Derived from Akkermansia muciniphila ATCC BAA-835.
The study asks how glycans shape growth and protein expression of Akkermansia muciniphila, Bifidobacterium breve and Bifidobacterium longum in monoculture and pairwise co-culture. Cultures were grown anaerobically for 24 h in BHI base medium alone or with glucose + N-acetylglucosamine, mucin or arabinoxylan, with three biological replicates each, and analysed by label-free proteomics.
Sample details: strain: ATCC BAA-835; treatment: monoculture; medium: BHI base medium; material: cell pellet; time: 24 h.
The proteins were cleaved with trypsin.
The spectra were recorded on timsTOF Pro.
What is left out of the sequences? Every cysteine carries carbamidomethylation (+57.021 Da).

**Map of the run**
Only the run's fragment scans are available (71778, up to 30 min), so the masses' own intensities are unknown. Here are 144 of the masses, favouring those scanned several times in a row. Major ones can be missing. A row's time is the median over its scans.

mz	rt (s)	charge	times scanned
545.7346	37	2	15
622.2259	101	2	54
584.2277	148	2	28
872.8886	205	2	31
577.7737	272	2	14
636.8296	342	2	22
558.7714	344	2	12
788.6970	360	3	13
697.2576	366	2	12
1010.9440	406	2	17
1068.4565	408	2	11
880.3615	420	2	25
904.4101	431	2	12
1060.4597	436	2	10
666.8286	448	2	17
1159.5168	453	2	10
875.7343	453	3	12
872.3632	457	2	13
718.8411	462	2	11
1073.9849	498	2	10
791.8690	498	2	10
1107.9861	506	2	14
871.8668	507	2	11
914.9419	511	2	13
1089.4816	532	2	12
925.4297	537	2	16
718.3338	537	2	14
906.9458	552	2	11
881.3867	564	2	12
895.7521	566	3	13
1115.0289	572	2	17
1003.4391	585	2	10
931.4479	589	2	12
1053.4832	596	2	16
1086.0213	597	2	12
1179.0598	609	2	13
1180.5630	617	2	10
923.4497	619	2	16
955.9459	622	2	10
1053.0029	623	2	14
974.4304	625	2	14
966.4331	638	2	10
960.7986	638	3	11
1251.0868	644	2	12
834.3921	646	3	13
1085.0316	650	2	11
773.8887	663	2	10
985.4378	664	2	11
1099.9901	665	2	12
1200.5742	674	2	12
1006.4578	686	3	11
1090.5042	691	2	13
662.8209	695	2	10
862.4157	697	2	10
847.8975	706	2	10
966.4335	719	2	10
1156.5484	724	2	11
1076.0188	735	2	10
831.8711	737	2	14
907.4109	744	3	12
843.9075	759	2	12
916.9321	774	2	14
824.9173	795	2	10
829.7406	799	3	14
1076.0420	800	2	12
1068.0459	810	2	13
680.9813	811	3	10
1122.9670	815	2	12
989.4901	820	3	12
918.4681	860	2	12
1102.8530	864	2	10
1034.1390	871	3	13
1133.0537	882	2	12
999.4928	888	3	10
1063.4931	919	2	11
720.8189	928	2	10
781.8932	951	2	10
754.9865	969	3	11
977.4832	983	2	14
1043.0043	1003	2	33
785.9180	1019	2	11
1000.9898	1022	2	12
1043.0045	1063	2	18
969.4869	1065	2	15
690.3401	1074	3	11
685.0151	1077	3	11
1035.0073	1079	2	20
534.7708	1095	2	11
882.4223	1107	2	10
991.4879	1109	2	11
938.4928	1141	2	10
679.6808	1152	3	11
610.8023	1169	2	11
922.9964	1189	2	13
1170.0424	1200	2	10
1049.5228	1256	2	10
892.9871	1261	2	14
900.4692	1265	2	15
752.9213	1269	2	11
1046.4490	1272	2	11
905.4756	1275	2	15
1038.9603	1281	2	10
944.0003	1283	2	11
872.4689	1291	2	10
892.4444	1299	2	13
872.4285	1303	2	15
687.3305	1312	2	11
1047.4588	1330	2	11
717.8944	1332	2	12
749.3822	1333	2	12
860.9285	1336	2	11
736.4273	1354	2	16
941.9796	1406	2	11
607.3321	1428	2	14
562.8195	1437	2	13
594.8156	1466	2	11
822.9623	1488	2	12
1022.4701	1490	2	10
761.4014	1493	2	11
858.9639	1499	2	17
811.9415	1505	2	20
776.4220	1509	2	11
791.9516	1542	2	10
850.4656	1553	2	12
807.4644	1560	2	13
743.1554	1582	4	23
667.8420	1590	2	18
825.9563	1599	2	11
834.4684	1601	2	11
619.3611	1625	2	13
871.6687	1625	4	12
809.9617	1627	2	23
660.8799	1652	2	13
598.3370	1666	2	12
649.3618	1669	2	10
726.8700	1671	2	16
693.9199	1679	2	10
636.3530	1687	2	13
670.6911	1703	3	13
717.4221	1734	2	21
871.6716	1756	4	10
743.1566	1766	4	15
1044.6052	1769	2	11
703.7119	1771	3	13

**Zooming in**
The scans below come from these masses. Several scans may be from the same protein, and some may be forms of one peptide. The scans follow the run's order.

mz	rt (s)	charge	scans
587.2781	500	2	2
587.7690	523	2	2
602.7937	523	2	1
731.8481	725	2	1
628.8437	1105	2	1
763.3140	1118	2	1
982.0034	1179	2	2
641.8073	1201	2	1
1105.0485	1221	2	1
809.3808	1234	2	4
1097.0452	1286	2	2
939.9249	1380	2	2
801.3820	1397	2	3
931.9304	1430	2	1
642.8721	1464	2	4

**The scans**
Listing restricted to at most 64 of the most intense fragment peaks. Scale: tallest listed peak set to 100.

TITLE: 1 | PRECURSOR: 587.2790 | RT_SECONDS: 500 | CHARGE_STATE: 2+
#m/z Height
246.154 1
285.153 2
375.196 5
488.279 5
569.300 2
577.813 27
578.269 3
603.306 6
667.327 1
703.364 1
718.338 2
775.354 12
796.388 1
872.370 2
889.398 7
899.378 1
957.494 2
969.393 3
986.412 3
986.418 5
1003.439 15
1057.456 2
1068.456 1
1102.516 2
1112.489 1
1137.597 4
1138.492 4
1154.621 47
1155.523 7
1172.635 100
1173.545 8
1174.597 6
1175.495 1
Annotated peaks: 1003.439 is y9; 775.354 is y7; 1173.545 is precursor; 889.398 is y8; 603.306 is y5; 375.196 is y3; 986.418 is y9-NH3; 488.279 is y4; 578.269 is precursor-H2O²⁺; 1102.516 is y10; 718.338 is y6; 285.153 is b3; 872.370 is y8-NH3; 246.154 is y2
Peptide candidates:
#1 AVNNGDDLEAR (99%)

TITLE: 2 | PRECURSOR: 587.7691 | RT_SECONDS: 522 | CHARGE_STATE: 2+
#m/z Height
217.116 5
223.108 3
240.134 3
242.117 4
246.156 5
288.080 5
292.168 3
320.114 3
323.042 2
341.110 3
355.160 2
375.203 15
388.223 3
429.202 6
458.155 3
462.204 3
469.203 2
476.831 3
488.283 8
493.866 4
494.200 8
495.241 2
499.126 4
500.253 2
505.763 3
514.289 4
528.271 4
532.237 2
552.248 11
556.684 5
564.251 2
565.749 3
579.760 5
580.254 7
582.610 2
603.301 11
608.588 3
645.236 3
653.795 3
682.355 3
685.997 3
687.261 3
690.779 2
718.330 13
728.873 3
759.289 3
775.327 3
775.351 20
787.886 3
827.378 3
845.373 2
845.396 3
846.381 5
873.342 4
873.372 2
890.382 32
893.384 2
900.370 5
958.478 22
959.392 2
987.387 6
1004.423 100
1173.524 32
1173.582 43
Relative to scan 1, this peptide measures about 0.98 Da heavier. Recurring here: that scan's y2, y3, y4, y5, y6 and y7. Moved by the same mass: scan 1's y8 to 890.382, y9 to 1004.423.
Annotated peaks: 1004.423 is y9; 890.382 is y8; 775.351 is y7; 375.203 is y3; 718.330 is y6; 603.301 is y5; 552.248 is y10²⁺; 488.283 is y4; 494.200 is y9-NH3²⁺; 987.387 is y9-NH3; 246.156 is y2; 288.080 is internal-N[Deamidated]GD; 687.261 is b7; 873.372 is y8-NH3
Peptide candidates:
#1 AVNN[Deamidated]GDDLEAR (99%)

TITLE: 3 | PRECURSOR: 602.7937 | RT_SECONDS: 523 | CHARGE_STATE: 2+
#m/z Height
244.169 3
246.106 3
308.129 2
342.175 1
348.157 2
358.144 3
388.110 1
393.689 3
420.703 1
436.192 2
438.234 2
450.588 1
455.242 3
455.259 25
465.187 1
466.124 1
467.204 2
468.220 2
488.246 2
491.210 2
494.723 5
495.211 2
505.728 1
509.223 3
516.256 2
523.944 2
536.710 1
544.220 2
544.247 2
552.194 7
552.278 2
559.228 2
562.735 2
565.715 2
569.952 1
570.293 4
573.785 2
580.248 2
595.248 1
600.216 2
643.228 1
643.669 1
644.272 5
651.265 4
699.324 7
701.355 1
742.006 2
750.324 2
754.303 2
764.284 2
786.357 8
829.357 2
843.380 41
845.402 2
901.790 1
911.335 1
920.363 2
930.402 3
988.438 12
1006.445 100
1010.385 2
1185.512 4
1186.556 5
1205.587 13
Annotated peaks: 1006.445 is y9; 843.380 is y8; 455.259 is y4; 988.438 is y9-H2O; 786.357 is y7; 699.324 is y6; 494.723 is y9-H2O²⁺; 570.293 is y5; 393.689 is y7²⁺; 244.169 is y2; 438.234 is y4-NH3; 829.357 is b8-H2O; 552.278 is y5-H2O; 544.247 is y10-H2O²⁺; 488.246 is b5-H2O; 750.324 is b7; 495.211 is y9-NH3²⁺
Peptide candidates:
#1 VVYGSEDPNPK (99%)

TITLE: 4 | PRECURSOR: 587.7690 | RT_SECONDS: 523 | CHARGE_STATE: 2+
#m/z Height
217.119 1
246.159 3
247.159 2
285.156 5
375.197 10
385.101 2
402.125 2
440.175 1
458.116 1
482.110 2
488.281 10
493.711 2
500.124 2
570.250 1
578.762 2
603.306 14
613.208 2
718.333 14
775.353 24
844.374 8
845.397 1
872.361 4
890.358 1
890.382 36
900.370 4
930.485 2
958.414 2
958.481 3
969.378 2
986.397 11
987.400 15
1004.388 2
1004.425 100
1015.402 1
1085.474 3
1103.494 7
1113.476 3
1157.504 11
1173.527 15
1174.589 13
The same precursor as scan 2 and at about the same time. Shared peaks include scan 2's y3, y4, y5, y6, y7, y8 and y9.
Annotated peaks: 1004.425 is y9; 890.382 is y8; 775.353 is y7; 987.400 is y9-NH3; 718.333 is y6; 603.306 is y5; 375.197 is y3; 488.281 is y4; 1103.494 is y10; 285.156 is b3; 1085.474 is y10-H2O; 493.711 is y9-H2O²⁺; 402.125 is internal-NN[Deamidated]GD; 578.762 is precursor-H2O²⁺; 440.175 is b5-NH3
Peptide candidates:
#1 AVNN[Deamidated]GDDLEAR (99%)

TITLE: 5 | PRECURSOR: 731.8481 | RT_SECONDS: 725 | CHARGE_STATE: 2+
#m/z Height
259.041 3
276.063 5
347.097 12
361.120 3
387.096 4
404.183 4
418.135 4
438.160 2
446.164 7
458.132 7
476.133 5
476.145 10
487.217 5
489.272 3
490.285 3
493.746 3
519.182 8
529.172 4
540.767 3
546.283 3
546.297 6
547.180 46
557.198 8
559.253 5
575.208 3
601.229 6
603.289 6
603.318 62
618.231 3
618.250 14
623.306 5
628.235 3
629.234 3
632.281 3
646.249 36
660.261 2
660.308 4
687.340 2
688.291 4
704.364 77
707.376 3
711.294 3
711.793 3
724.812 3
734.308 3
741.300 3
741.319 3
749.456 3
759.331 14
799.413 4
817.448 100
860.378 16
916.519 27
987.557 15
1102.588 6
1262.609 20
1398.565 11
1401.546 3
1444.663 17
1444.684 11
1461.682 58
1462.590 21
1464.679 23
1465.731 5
Annotated peaks: 817.448 is y8; 704.364 is y7; 603.318 is y6; 547.180 is b5; 646.249 is b6; 916.519 is y9; 1262.609 is y12; 860.378 is b8; 987.557 is y10; 759.331 is b7; 618.250 is a6; 476.145 is b4; 519.182 is a5; 458.132 is b4-H2O; 1102.588 is y11; 546.297 is y5; 276.063 is internal-CD; 529.172 is b5-H2O; 489.272 is y4; 741.319 is b7-H2O; 628.235 is b6-H2O; 361.120 is b3; 687.340 is y7-NH3
Peptide candidates:
#1 AECDAVLTGGNTVR (99%)

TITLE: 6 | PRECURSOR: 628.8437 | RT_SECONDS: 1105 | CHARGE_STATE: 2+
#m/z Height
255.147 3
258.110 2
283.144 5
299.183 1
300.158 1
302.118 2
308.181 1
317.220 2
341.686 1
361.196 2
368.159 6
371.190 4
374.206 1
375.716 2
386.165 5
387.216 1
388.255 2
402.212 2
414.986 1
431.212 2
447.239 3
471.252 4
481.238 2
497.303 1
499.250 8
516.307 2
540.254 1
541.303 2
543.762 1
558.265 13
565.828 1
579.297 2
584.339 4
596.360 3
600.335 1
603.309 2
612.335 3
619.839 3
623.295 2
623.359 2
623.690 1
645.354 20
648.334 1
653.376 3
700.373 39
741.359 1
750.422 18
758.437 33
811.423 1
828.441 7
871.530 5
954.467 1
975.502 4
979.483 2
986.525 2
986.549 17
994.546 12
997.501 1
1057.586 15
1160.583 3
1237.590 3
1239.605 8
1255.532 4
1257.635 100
Annotated peaks: 758.437 is y7; 645.354 is y6; 986.549 is y9; 1057.586 is y10; 499.250 is b6; 368.159 is b5-H2O; 386.165 is b5; 871.530 is y8; 584.339 is a7; 371.190 is internal-LEQ; 471.252 is a6; 612.335 is b7; 619.839 is precursor-H2O²⁺; 388.255 is y4; 516.307 is y5; 317.220 is y3; 258.110 is internal-AAD; 979.483 is b11-H2O; 481.238 is b6-H2O; 997.501 is b11; 600.335 is y12²⁺
Peptide candidates:
#1 GAAADILEQAGIK (99%)

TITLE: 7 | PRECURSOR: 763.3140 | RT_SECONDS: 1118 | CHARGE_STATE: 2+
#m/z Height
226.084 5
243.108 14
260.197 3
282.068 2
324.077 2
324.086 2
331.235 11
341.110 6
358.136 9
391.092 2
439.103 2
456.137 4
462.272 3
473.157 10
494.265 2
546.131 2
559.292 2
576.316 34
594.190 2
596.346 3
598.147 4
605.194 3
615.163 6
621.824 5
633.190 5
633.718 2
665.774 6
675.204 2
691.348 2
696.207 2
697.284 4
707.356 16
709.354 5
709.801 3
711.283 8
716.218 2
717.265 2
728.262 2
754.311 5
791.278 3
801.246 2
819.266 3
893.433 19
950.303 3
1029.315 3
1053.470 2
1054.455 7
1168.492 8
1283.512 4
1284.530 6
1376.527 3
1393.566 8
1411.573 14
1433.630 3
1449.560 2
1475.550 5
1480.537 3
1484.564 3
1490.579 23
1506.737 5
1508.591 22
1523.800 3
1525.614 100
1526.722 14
Annotated peaks: 1525.614 is precursor; 576.316 is y5; 893.433 is y7; 707.356 is y6; 1411.573 is y11; 243.108 is b2; 331.235 is y3; 473.157 is b4; 358.136 is b3; 1393.566 is y11-H2O; 1168.492 is y9; 341.110 is b3-NH3; 754.311 is precursor-H2O²⁺; 633.190 is b5; 226.084 is b2-NH3; 697.284 is y11-H2O²⁺; 456.137 is b4-NH3; 1283.512 is y10; 605.194 is a5; 462.272 is y4; 819.266 is b6; 950.303 is b7; 260.197 is y2; 791.278 is a6; 1053.470 is y8; 559.292 is y5-NH3; 391.092 is internal-DDC
Peptide candidates:
#1 NQDDCWMNMAIK (99%)

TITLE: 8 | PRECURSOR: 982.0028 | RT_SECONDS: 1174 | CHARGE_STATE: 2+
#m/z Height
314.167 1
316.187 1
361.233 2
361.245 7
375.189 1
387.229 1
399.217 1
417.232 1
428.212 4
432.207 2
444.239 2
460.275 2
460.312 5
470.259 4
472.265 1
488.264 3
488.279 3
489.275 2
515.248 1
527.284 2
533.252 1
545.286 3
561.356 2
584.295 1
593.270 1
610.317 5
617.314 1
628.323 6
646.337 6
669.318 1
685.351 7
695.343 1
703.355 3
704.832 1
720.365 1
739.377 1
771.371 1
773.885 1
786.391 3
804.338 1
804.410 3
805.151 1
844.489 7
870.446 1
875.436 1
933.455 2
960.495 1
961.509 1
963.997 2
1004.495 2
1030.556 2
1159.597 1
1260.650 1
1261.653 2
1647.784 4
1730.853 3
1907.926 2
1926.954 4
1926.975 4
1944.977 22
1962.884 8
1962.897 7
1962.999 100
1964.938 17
Annotated peaks: 1962.999 is precursor; 685.351 is b8-H2O; 844.489 is y7; 361.245 is y3; 646.337 is b7; 628.323 is b7-H2O; 460.312 is y4; 470.259 is b5-H2O; 703.355 is b8; 1730.853 is y17-H2O; 545.286 is b6; 488.279 is b5; 804.410 is b9; 786.391 is b9-H2O; 561.356 is y5; 1004.495 is b11; 527.284 is b6-H2O; 933.455 is b10; 460.275 is a5; 1030.556 is y9; 417.232 is b4; 773.885 is y15²⁺; 316.187 is b3; 399.217 is b4-H2O; 375.189 is internal-TTTA; 1159.597 is y10; 1260.650 is y11
Peptide candidates:
#1 ITTTAGTGTEADPWTVITK (99%)

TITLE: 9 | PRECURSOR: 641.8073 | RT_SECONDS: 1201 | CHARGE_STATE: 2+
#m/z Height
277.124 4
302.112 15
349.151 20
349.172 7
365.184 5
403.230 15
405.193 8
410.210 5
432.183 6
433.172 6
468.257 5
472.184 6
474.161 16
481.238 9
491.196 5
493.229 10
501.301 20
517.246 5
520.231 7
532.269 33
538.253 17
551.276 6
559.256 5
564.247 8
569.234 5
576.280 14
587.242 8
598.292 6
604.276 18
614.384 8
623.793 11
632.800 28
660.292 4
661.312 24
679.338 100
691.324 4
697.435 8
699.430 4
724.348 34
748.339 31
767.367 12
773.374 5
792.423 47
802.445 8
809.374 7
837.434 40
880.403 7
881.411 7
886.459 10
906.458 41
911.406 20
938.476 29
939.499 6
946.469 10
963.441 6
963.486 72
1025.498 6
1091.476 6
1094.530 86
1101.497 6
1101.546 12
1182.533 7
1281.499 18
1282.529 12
Annotated peaks: 679.338 is y5; 1094.530 is y9; 963.486 is y8; 792.423 is y6; 906.458 is y7; 532.269 is y4; 632.800 is precursor-H2O²⁺; 604.276 is b6; 474.161 is b5-NH3; 403.230 is y3; 302.112 is b3-H2O; 576.280 is a6; 946.469 is y8-NH3; 587.242 is b6-NH3; 881.411 is b8+i; 880.403 is b8; 1091.476 is b10-NH3; 598.292 is y10²⁺; 491.196 is b5
Peptide candidates:
#1 STMGNLFELDR (99%)

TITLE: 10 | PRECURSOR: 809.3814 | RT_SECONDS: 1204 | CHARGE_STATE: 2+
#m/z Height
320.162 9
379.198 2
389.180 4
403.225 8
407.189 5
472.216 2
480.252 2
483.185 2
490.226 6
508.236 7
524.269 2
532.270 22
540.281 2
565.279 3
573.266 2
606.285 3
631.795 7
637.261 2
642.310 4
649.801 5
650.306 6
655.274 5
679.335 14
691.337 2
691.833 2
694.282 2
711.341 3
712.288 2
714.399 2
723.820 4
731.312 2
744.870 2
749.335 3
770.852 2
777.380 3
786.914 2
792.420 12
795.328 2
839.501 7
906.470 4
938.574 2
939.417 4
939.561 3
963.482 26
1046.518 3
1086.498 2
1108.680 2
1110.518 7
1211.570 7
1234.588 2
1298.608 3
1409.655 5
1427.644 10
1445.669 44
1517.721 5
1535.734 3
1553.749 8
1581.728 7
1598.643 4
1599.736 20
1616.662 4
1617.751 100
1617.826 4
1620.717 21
Relative to scan 9, this peptide measures about 335.15 Da heavier. Recurring here: scan 9's y3, y4, y5, y6, y7 and y8. Moved by the same mass: that scan's b6 to 939.417 (b9 here).
Annotated peaks: 1617.751 is precursor; 1445.669 is y12; 963.482 is y8; 532.270 is y4; 679.335 is y5; 792.420 is y6; 1427.644 is y12-H2O; 320.162 is b3; 403.225 is y3; 508.236 is b5; 1110.518 is y9; 1211.570 is y10; 490.226 is b5-H2O; 650.306 is y11²⁺+i; 649.801 is y11²⁺; 407.189 is b4; 655.274 is b6; 939.417 is b9; 906.470 is y7; 389.180 is b4-H2O; 1298.608 is y11; 777.380 is precursor-CH4SO²⁺; 606.285 is y10²⁺; 1046.518 is y9-CH4SO; 1086.498 is b10; 712.288 is b7; 694.282 is b7-H2O; 637.261 is b6-H2O; 379.198 is a4; 483.185 is internal-FSTM[Oxidation]
Peptide candidates:
#1 TAFSTM[Oxidation]GNLFELDR (99%)

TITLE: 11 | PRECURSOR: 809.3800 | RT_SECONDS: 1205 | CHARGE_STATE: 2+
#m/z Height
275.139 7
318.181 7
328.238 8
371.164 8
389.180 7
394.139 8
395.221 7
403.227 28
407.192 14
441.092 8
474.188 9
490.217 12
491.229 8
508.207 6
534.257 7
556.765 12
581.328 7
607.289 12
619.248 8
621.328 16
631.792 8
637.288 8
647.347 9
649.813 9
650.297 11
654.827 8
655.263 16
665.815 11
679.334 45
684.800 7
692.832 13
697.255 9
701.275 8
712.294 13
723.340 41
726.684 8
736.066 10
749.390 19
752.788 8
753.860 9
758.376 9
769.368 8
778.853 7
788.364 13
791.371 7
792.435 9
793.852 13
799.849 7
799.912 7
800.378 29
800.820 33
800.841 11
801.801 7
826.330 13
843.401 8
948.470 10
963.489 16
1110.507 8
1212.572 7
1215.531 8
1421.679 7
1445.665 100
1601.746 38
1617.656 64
Same precursor as scan 10 and at about the same time. The peaks in common include that scan's b7, y3, y5, y6, y8, y9, y11²⁺ and y12.
Annotated peaks: 1445.665 is y12; 679.334 is y5; 723.340 is y12²⁺; 800.378 is precursor-H2O²⁺; 403.227 is y3; 655.263 is b6; 963.489 is y8; 407.192 is b4; 826.330 is b8; 712.294 is b7; 792.435 is y6; 649.813 is y11²⁺; 1110.507 is y9; 1215.531 is b11; 389.180 is b4-H2O
Peptide candidates:
#1 TAFSTM[Oxidation]GNLFELDR (99%)

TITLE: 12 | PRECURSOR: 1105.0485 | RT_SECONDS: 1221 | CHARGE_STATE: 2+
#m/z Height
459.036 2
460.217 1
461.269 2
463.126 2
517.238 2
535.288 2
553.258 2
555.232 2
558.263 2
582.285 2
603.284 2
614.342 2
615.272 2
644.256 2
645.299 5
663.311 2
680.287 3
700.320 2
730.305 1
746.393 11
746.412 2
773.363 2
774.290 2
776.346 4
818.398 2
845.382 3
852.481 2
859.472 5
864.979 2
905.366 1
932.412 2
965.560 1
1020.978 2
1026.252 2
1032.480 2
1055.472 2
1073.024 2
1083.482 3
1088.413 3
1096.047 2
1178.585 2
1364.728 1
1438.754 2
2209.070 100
Annotated peaks: 2209.070 is precursor; 645.299 is b7; 859.472 is y8; 845.382 is b9; 932.412 is b10; 461.269 is y4; 614.342 is y6-NH3; 1096.047 is precursor-H2O²⁺; 1178.585 is y11; 746.412 is y7; 517.238 is b6; 460.217 is b5; 1364.728 is y13
Peptide candidates:
#1 VAAAM[Oxidation]GQEASVDGFLDGLNSLK (90%)

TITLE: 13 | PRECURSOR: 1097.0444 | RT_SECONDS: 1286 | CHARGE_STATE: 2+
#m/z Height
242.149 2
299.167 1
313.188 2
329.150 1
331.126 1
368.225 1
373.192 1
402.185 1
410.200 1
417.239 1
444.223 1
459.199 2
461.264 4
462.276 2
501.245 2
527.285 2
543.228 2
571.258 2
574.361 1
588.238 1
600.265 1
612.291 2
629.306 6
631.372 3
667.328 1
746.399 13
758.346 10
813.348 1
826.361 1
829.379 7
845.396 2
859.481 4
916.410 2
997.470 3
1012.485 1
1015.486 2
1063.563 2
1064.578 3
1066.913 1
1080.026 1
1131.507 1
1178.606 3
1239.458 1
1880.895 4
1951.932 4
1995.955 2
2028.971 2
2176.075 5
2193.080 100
Compared with scan 12, the neutral mass is about 16.01 Da lighter. Shared peaks include that scan's y4, y7, y8 and y11. Moved by the same mass: scan 12's b7 to 629.306, b9 to 829.379, b10 to 916.410.
Annotated peaks: 2193.080 is precursor; 746.399 is y7; 758.346 is b8; 829.379 is b9; 629.306 is b7; 1880.895 is y18; 859.481 is y8; 1951.932 is y19; 461.264 is y4; 997.470 is b11-H2O; 1178.606 is y11; 631.372 is y6; 1015.486 is b11; 916.410 is b10; 501.245 is b6; 1063.563 is y10; 2028.971 is b21-H2O; 313.188 is b4; 242.149 is b3; 574.361 is y5; 444.223 is b5
Peptide candidates:
#1 VAAAMGQEASVDGFLDGLNSLK (99%)

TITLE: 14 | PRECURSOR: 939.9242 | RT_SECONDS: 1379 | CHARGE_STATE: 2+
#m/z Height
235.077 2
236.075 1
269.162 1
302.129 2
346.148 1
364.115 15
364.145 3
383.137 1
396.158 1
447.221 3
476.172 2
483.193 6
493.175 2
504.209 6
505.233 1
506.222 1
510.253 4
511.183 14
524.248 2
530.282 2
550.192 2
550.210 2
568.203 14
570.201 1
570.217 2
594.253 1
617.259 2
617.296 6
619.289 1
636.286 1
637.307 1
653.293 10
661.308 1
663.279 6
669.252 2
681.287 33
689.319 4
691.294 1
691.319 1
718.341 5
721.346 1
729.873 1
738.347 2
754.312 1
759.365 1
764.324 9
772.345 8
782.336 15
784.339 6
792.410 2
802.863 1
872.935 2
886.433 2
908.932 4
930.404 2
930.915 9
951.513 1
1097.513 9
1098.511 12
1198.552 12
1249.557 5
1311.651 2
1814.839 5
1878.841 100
Annotated peaks: 1878.841 is precursor; 681.287 is b6; 364.115 is b3; 782.336 is b7; 568.203 is b5; 511.183 is b4; 1198.552 is y10; 1098.511 is y9+i; 653.293 is a6; 930.915 is precursor-H2O²⁺; 764.324 is b7-H2O; 1097.513 is y9; 772.345 is y6; 663.279 is b6-H2O; 504.209 is b5-CH4SO; 718.341 is b7-CH4SO; 510.253 is y4; 447.221 is internal-EFGI; 1311.651 is y11; 550.192 is b5-H2O; 235.077 is b2; 493.175 is b4-H2O
Peptide candidates:
#1 M[Oxidation]SEFGITPDLFDEYAK (99%)

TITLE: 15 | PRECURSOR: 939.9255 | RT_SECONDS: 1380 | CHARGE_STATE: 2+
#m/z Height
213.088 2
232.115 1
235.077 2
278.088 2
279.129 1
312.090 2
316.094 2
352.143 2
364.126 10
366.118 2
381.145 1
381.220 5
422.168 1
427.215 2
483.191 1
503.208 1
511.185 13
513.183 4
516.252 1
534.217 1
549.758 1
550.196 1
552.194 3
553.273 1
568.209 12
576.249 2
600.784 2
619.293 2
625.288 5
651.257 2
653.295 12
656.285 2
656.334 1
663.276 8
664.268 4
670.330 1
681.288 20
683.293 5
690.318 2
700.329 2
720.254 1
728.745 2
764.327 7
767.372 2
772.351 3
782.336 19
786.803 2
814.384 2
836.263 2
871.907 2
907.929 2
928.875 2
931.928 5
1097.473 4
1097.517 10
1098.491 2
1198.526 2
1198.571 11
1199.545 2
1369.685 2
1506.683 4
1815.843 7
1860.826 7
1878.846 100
The same precursor as scan 14 and at about the same time. Shared peaks include scan 14's b2, b4, b5, b6, b7, y6, y9 and y10.
Annotated peaks: 1878.846 is precursor; 681.288 is b6; 782.336 is b7; 511.185 is b4; 568.209 is b5; 653.295 is a6; 1198.571 is y10; 1097.517 is y9; 663.276 is b6-H2O; 764.327 is b7-H2O; 381.220 is y3; 625.288 is y5; 772.351 is y6; 907.929 is precursor-CH4SO²⁺; 235.077 is b2; 814.384 is y14-NH3²⁺; 550.196 is b5-H2O; 483.191 is a4; 656.334 is y11²⁺
Peptide candidates:
#1 M[Oxidation]SEFGITPDLFDEYAK (99%)

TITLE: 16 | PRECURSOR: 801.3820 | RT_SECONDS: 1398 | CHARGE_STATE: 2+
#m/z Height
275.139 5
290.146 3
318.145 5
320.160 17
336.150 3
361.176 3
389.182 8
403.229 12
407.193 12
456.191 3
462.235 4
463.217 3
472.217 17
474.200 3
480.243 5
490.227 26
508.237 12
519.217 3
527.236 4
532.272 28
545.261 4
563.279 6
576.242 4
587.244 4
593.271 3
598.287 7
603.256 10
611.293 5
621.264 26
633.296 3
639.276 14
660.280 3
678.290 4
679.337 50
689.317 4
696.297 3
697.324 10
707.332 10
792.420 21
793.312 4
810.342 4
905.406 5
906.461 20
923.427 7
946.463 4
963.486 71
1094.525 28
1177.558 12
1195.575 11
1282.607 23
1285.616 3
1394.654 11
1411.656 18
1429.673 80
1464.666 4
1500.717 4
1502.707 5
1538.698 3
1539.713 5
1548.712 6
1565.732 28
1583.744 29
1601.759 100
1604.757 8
Against scan 11, this peptide measures about 16.00 Da lighter. Recurring here: that scan's b4, y3, y5, y6 and y8. Moved by the same mass: scan 11's b6 to 639.276, b7 to 696.297, b8 to 810.342, y9 to 1094.525, y12 to 1429.673.
Annotated peaks: 1601.759 is precursor; 1429.673 is y12; 963.486 is y8; 679.337 is y5; 1094.525 is y9; 532.272 is y4; 621.264 is b6-H2O; 490.227 is b5-H2O; 1282.607 is y11; 792.420 is y6; 906.461 is y7; 1411.656 is y12-H2O; 320.160 is b3; 639.276 is b6; 403.229 is y3; 508.237 is b5; 1177.558 is y10-H2O; 407.193 is b4; 1195.575 is y10; 389.182 is b4-H2O; 923.427 is b9; 598.287 is y10²⁺; 905.406 is b9-H2O; 480.243 is a5; 810.342 is b8; 793.312 is b8-NH3; 678.290 is b7-H2O; 946.463 is y8-NH3; 1500.717 is y13; 696.297 is b7; 290.146 is y2; 633.296 is y11-NH3²⁺
Peptide candidates:
#1 TAFSTMGNLFELDR (99%)

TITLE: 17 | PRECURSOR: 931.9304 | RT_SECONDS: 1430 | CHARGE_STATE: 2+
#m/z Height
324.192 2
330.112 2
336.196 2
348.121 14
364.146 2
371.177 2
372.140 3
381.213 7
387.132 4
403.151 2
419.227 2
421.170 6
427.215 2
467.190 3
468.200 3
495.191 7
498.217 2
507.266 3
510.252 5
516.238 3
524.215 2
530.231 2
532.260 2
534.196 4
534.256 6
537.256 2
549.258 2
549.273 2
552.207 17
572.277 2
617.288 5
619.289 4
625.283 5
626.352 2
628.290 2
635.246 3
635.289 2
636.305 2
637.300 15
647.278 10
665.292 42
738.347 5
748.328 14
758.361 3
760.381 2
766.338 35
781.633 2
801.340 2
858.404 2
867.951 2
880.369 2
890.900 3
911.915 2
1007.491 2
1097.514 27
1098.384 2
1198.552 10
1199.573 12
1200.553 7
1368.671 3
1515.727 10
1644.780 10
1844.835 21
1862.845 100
Against scan 14, the neutral mass is about 15.99 Da lighter. Shared peaks include that scan's y4, y9 and y10. Moved by the same mass: scan 14's b3 to 348.121, b4 to 495.191, b5 to 552.207, b6 to 665.292, b7 to 766.338.
Annotated peaks: 1862.845 is precursor; 665.292 is b6; 766.338 is b7; 1097.514 is y9; 552.207 is b5; 637.300 is a6; 748.328 is b7-H2O; 348.121 is b3; 1644.780 is y14; 647.278 is b6-H2O; 1515.727 is y13; 1198.552 is y10; 495.191 is b4; 381.213 is y3; 421.170 is internal-SEFG; 510.252 is y4; 625.283 is y5; 738.347 is a7; 534.196 is b5-H2O; 467.190 is a4; 758.361 is y13²⁺; 1368.671 is y12; 419.227 is internal-FGIT; 330.112 is b3-H2O; 524.215 is a5; 427.215 is internal-ITPD; 364.146 is internal-SEF; 549.258 is y9²⁺
Peptide candidates:
#1 MSEFGITPDLFDEYAK (99%)

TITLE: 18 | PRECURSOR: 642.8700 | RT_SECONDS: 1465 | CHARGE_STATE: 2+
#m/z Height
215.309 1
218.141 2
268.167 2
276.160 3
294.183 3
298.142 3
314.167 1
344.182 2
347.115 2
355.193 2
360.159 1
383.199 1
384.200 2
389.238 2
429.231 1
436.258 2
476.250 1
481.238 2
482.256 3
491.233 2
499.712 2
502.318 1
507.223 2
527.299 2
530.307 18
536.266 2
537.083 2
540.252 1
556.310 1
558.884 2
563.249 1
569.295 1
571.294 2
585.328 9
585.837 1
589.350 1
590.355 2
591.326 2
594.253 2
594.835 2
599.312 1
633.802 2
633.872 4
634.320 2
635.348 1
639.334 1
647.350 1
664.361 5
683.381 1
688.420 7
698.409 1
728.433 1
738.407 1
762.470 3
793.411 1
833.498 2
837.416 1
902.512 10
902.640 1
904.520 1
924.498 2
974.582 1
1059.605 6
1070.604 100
Annotated peaks: 1070.604 is y10; 902.512 is y8; 688.420 is y6; 633.872 is precursor-H2O²⁺; 294.183 is b3-H2O; 482.256 is internal-PADVV; 389.238 is y3; 527.299 is y10-NH3²⁺; 314.167 is internal-DVV; 589.350 is y5; 502.318 is y4
Peptide candidates:
#1 LTPADVVSILEK (99%)

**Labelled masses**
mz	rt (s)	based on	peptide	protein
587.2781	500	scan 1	AVNNGDDLEAR	Iron-containing alcohol dehydrogenase (B2UNK9)
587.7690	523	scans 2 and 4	AVNN[Deamidated]GDDLEAR	Iron-containing alcohol dehydrogenase (B2UNK9)
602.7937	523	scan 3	VVYGSEDPNPK	Riboflavin biosynthesis protein RibD (B2UQB1)
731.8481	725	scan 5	AECDAVLTGGNTVR	Riboflavin biosynthesis protein RibD (B2UQB1)
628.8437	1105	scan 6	GAAADILEQAGIK	Riboflavin biosynthesis protein RibD (B2UQB1)
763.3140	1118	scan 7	NQDDCWMNMAIK	Riboflavin biosynthesis protein RibD (B2UQB1)
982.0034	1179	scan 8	ITTTAGTGTEADPWTVITK	Iron-containing alcohol dehydrogenase (B2UNK9)
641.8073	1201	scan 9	STMGNLFELDR	Iron-containing alcohol dehydrogenase (B2UNK9)
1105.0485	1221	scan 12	VAAAM[Oxidation]GQEASVDGFLDGLNSLK	Iron-containing alcohol dehydrogenase (B2UNK9) (or a close relative)
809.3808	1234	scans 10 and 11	TAFSTM[Oxidation]GNLFELDR	Iron-containing alcohol dehydrogenase (B2UNK9)
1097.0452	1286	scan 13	VAAAMGQEASVDGFLDGLNSLK	Iron-containing alcohol dehydrogenase (B2UNK9) (or a close relative)
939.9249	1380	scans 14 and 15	M[Oxidation]SEFGITPDLFDEYAK	Iron-containing alcohol dehydrogenase (B2UNK9)
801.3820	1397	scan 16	TAFSTMGNLFELDR	Iron-containing alcohol dehydrogenase (B2UNK9)
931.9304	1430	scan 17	MSEFGITPDLFDEYAK	Iron-containing alcohol dehydrogenase (B2UNK9)
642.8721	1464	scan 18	LTPADVVSILEK	Iron-containing alcohol dehydrogenase (B2UNK9)

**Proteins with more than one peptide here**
- Scans 1, 2, 4, 8, 9, 10, 11, 12, 13, 14, 15, 16, 17 and 18: 7 peptides of Iron-containing alcohol dehydrogenase (Amuc_1911, B2UNK9). These scans cover residues 141-159, 235-245, 309-330, 340-369 and 372-383 of its 386 residues. 1 of the peptides could also come from a close relative.
- Scans 3, 5, 6 and 7: 4 peptides of Riboflavin biosynthesis protein RibD (Amuc_0813, B2UQB1). These scans cover residues 10-21, 110-120, 123-135 and 199-212 of its 356 residues.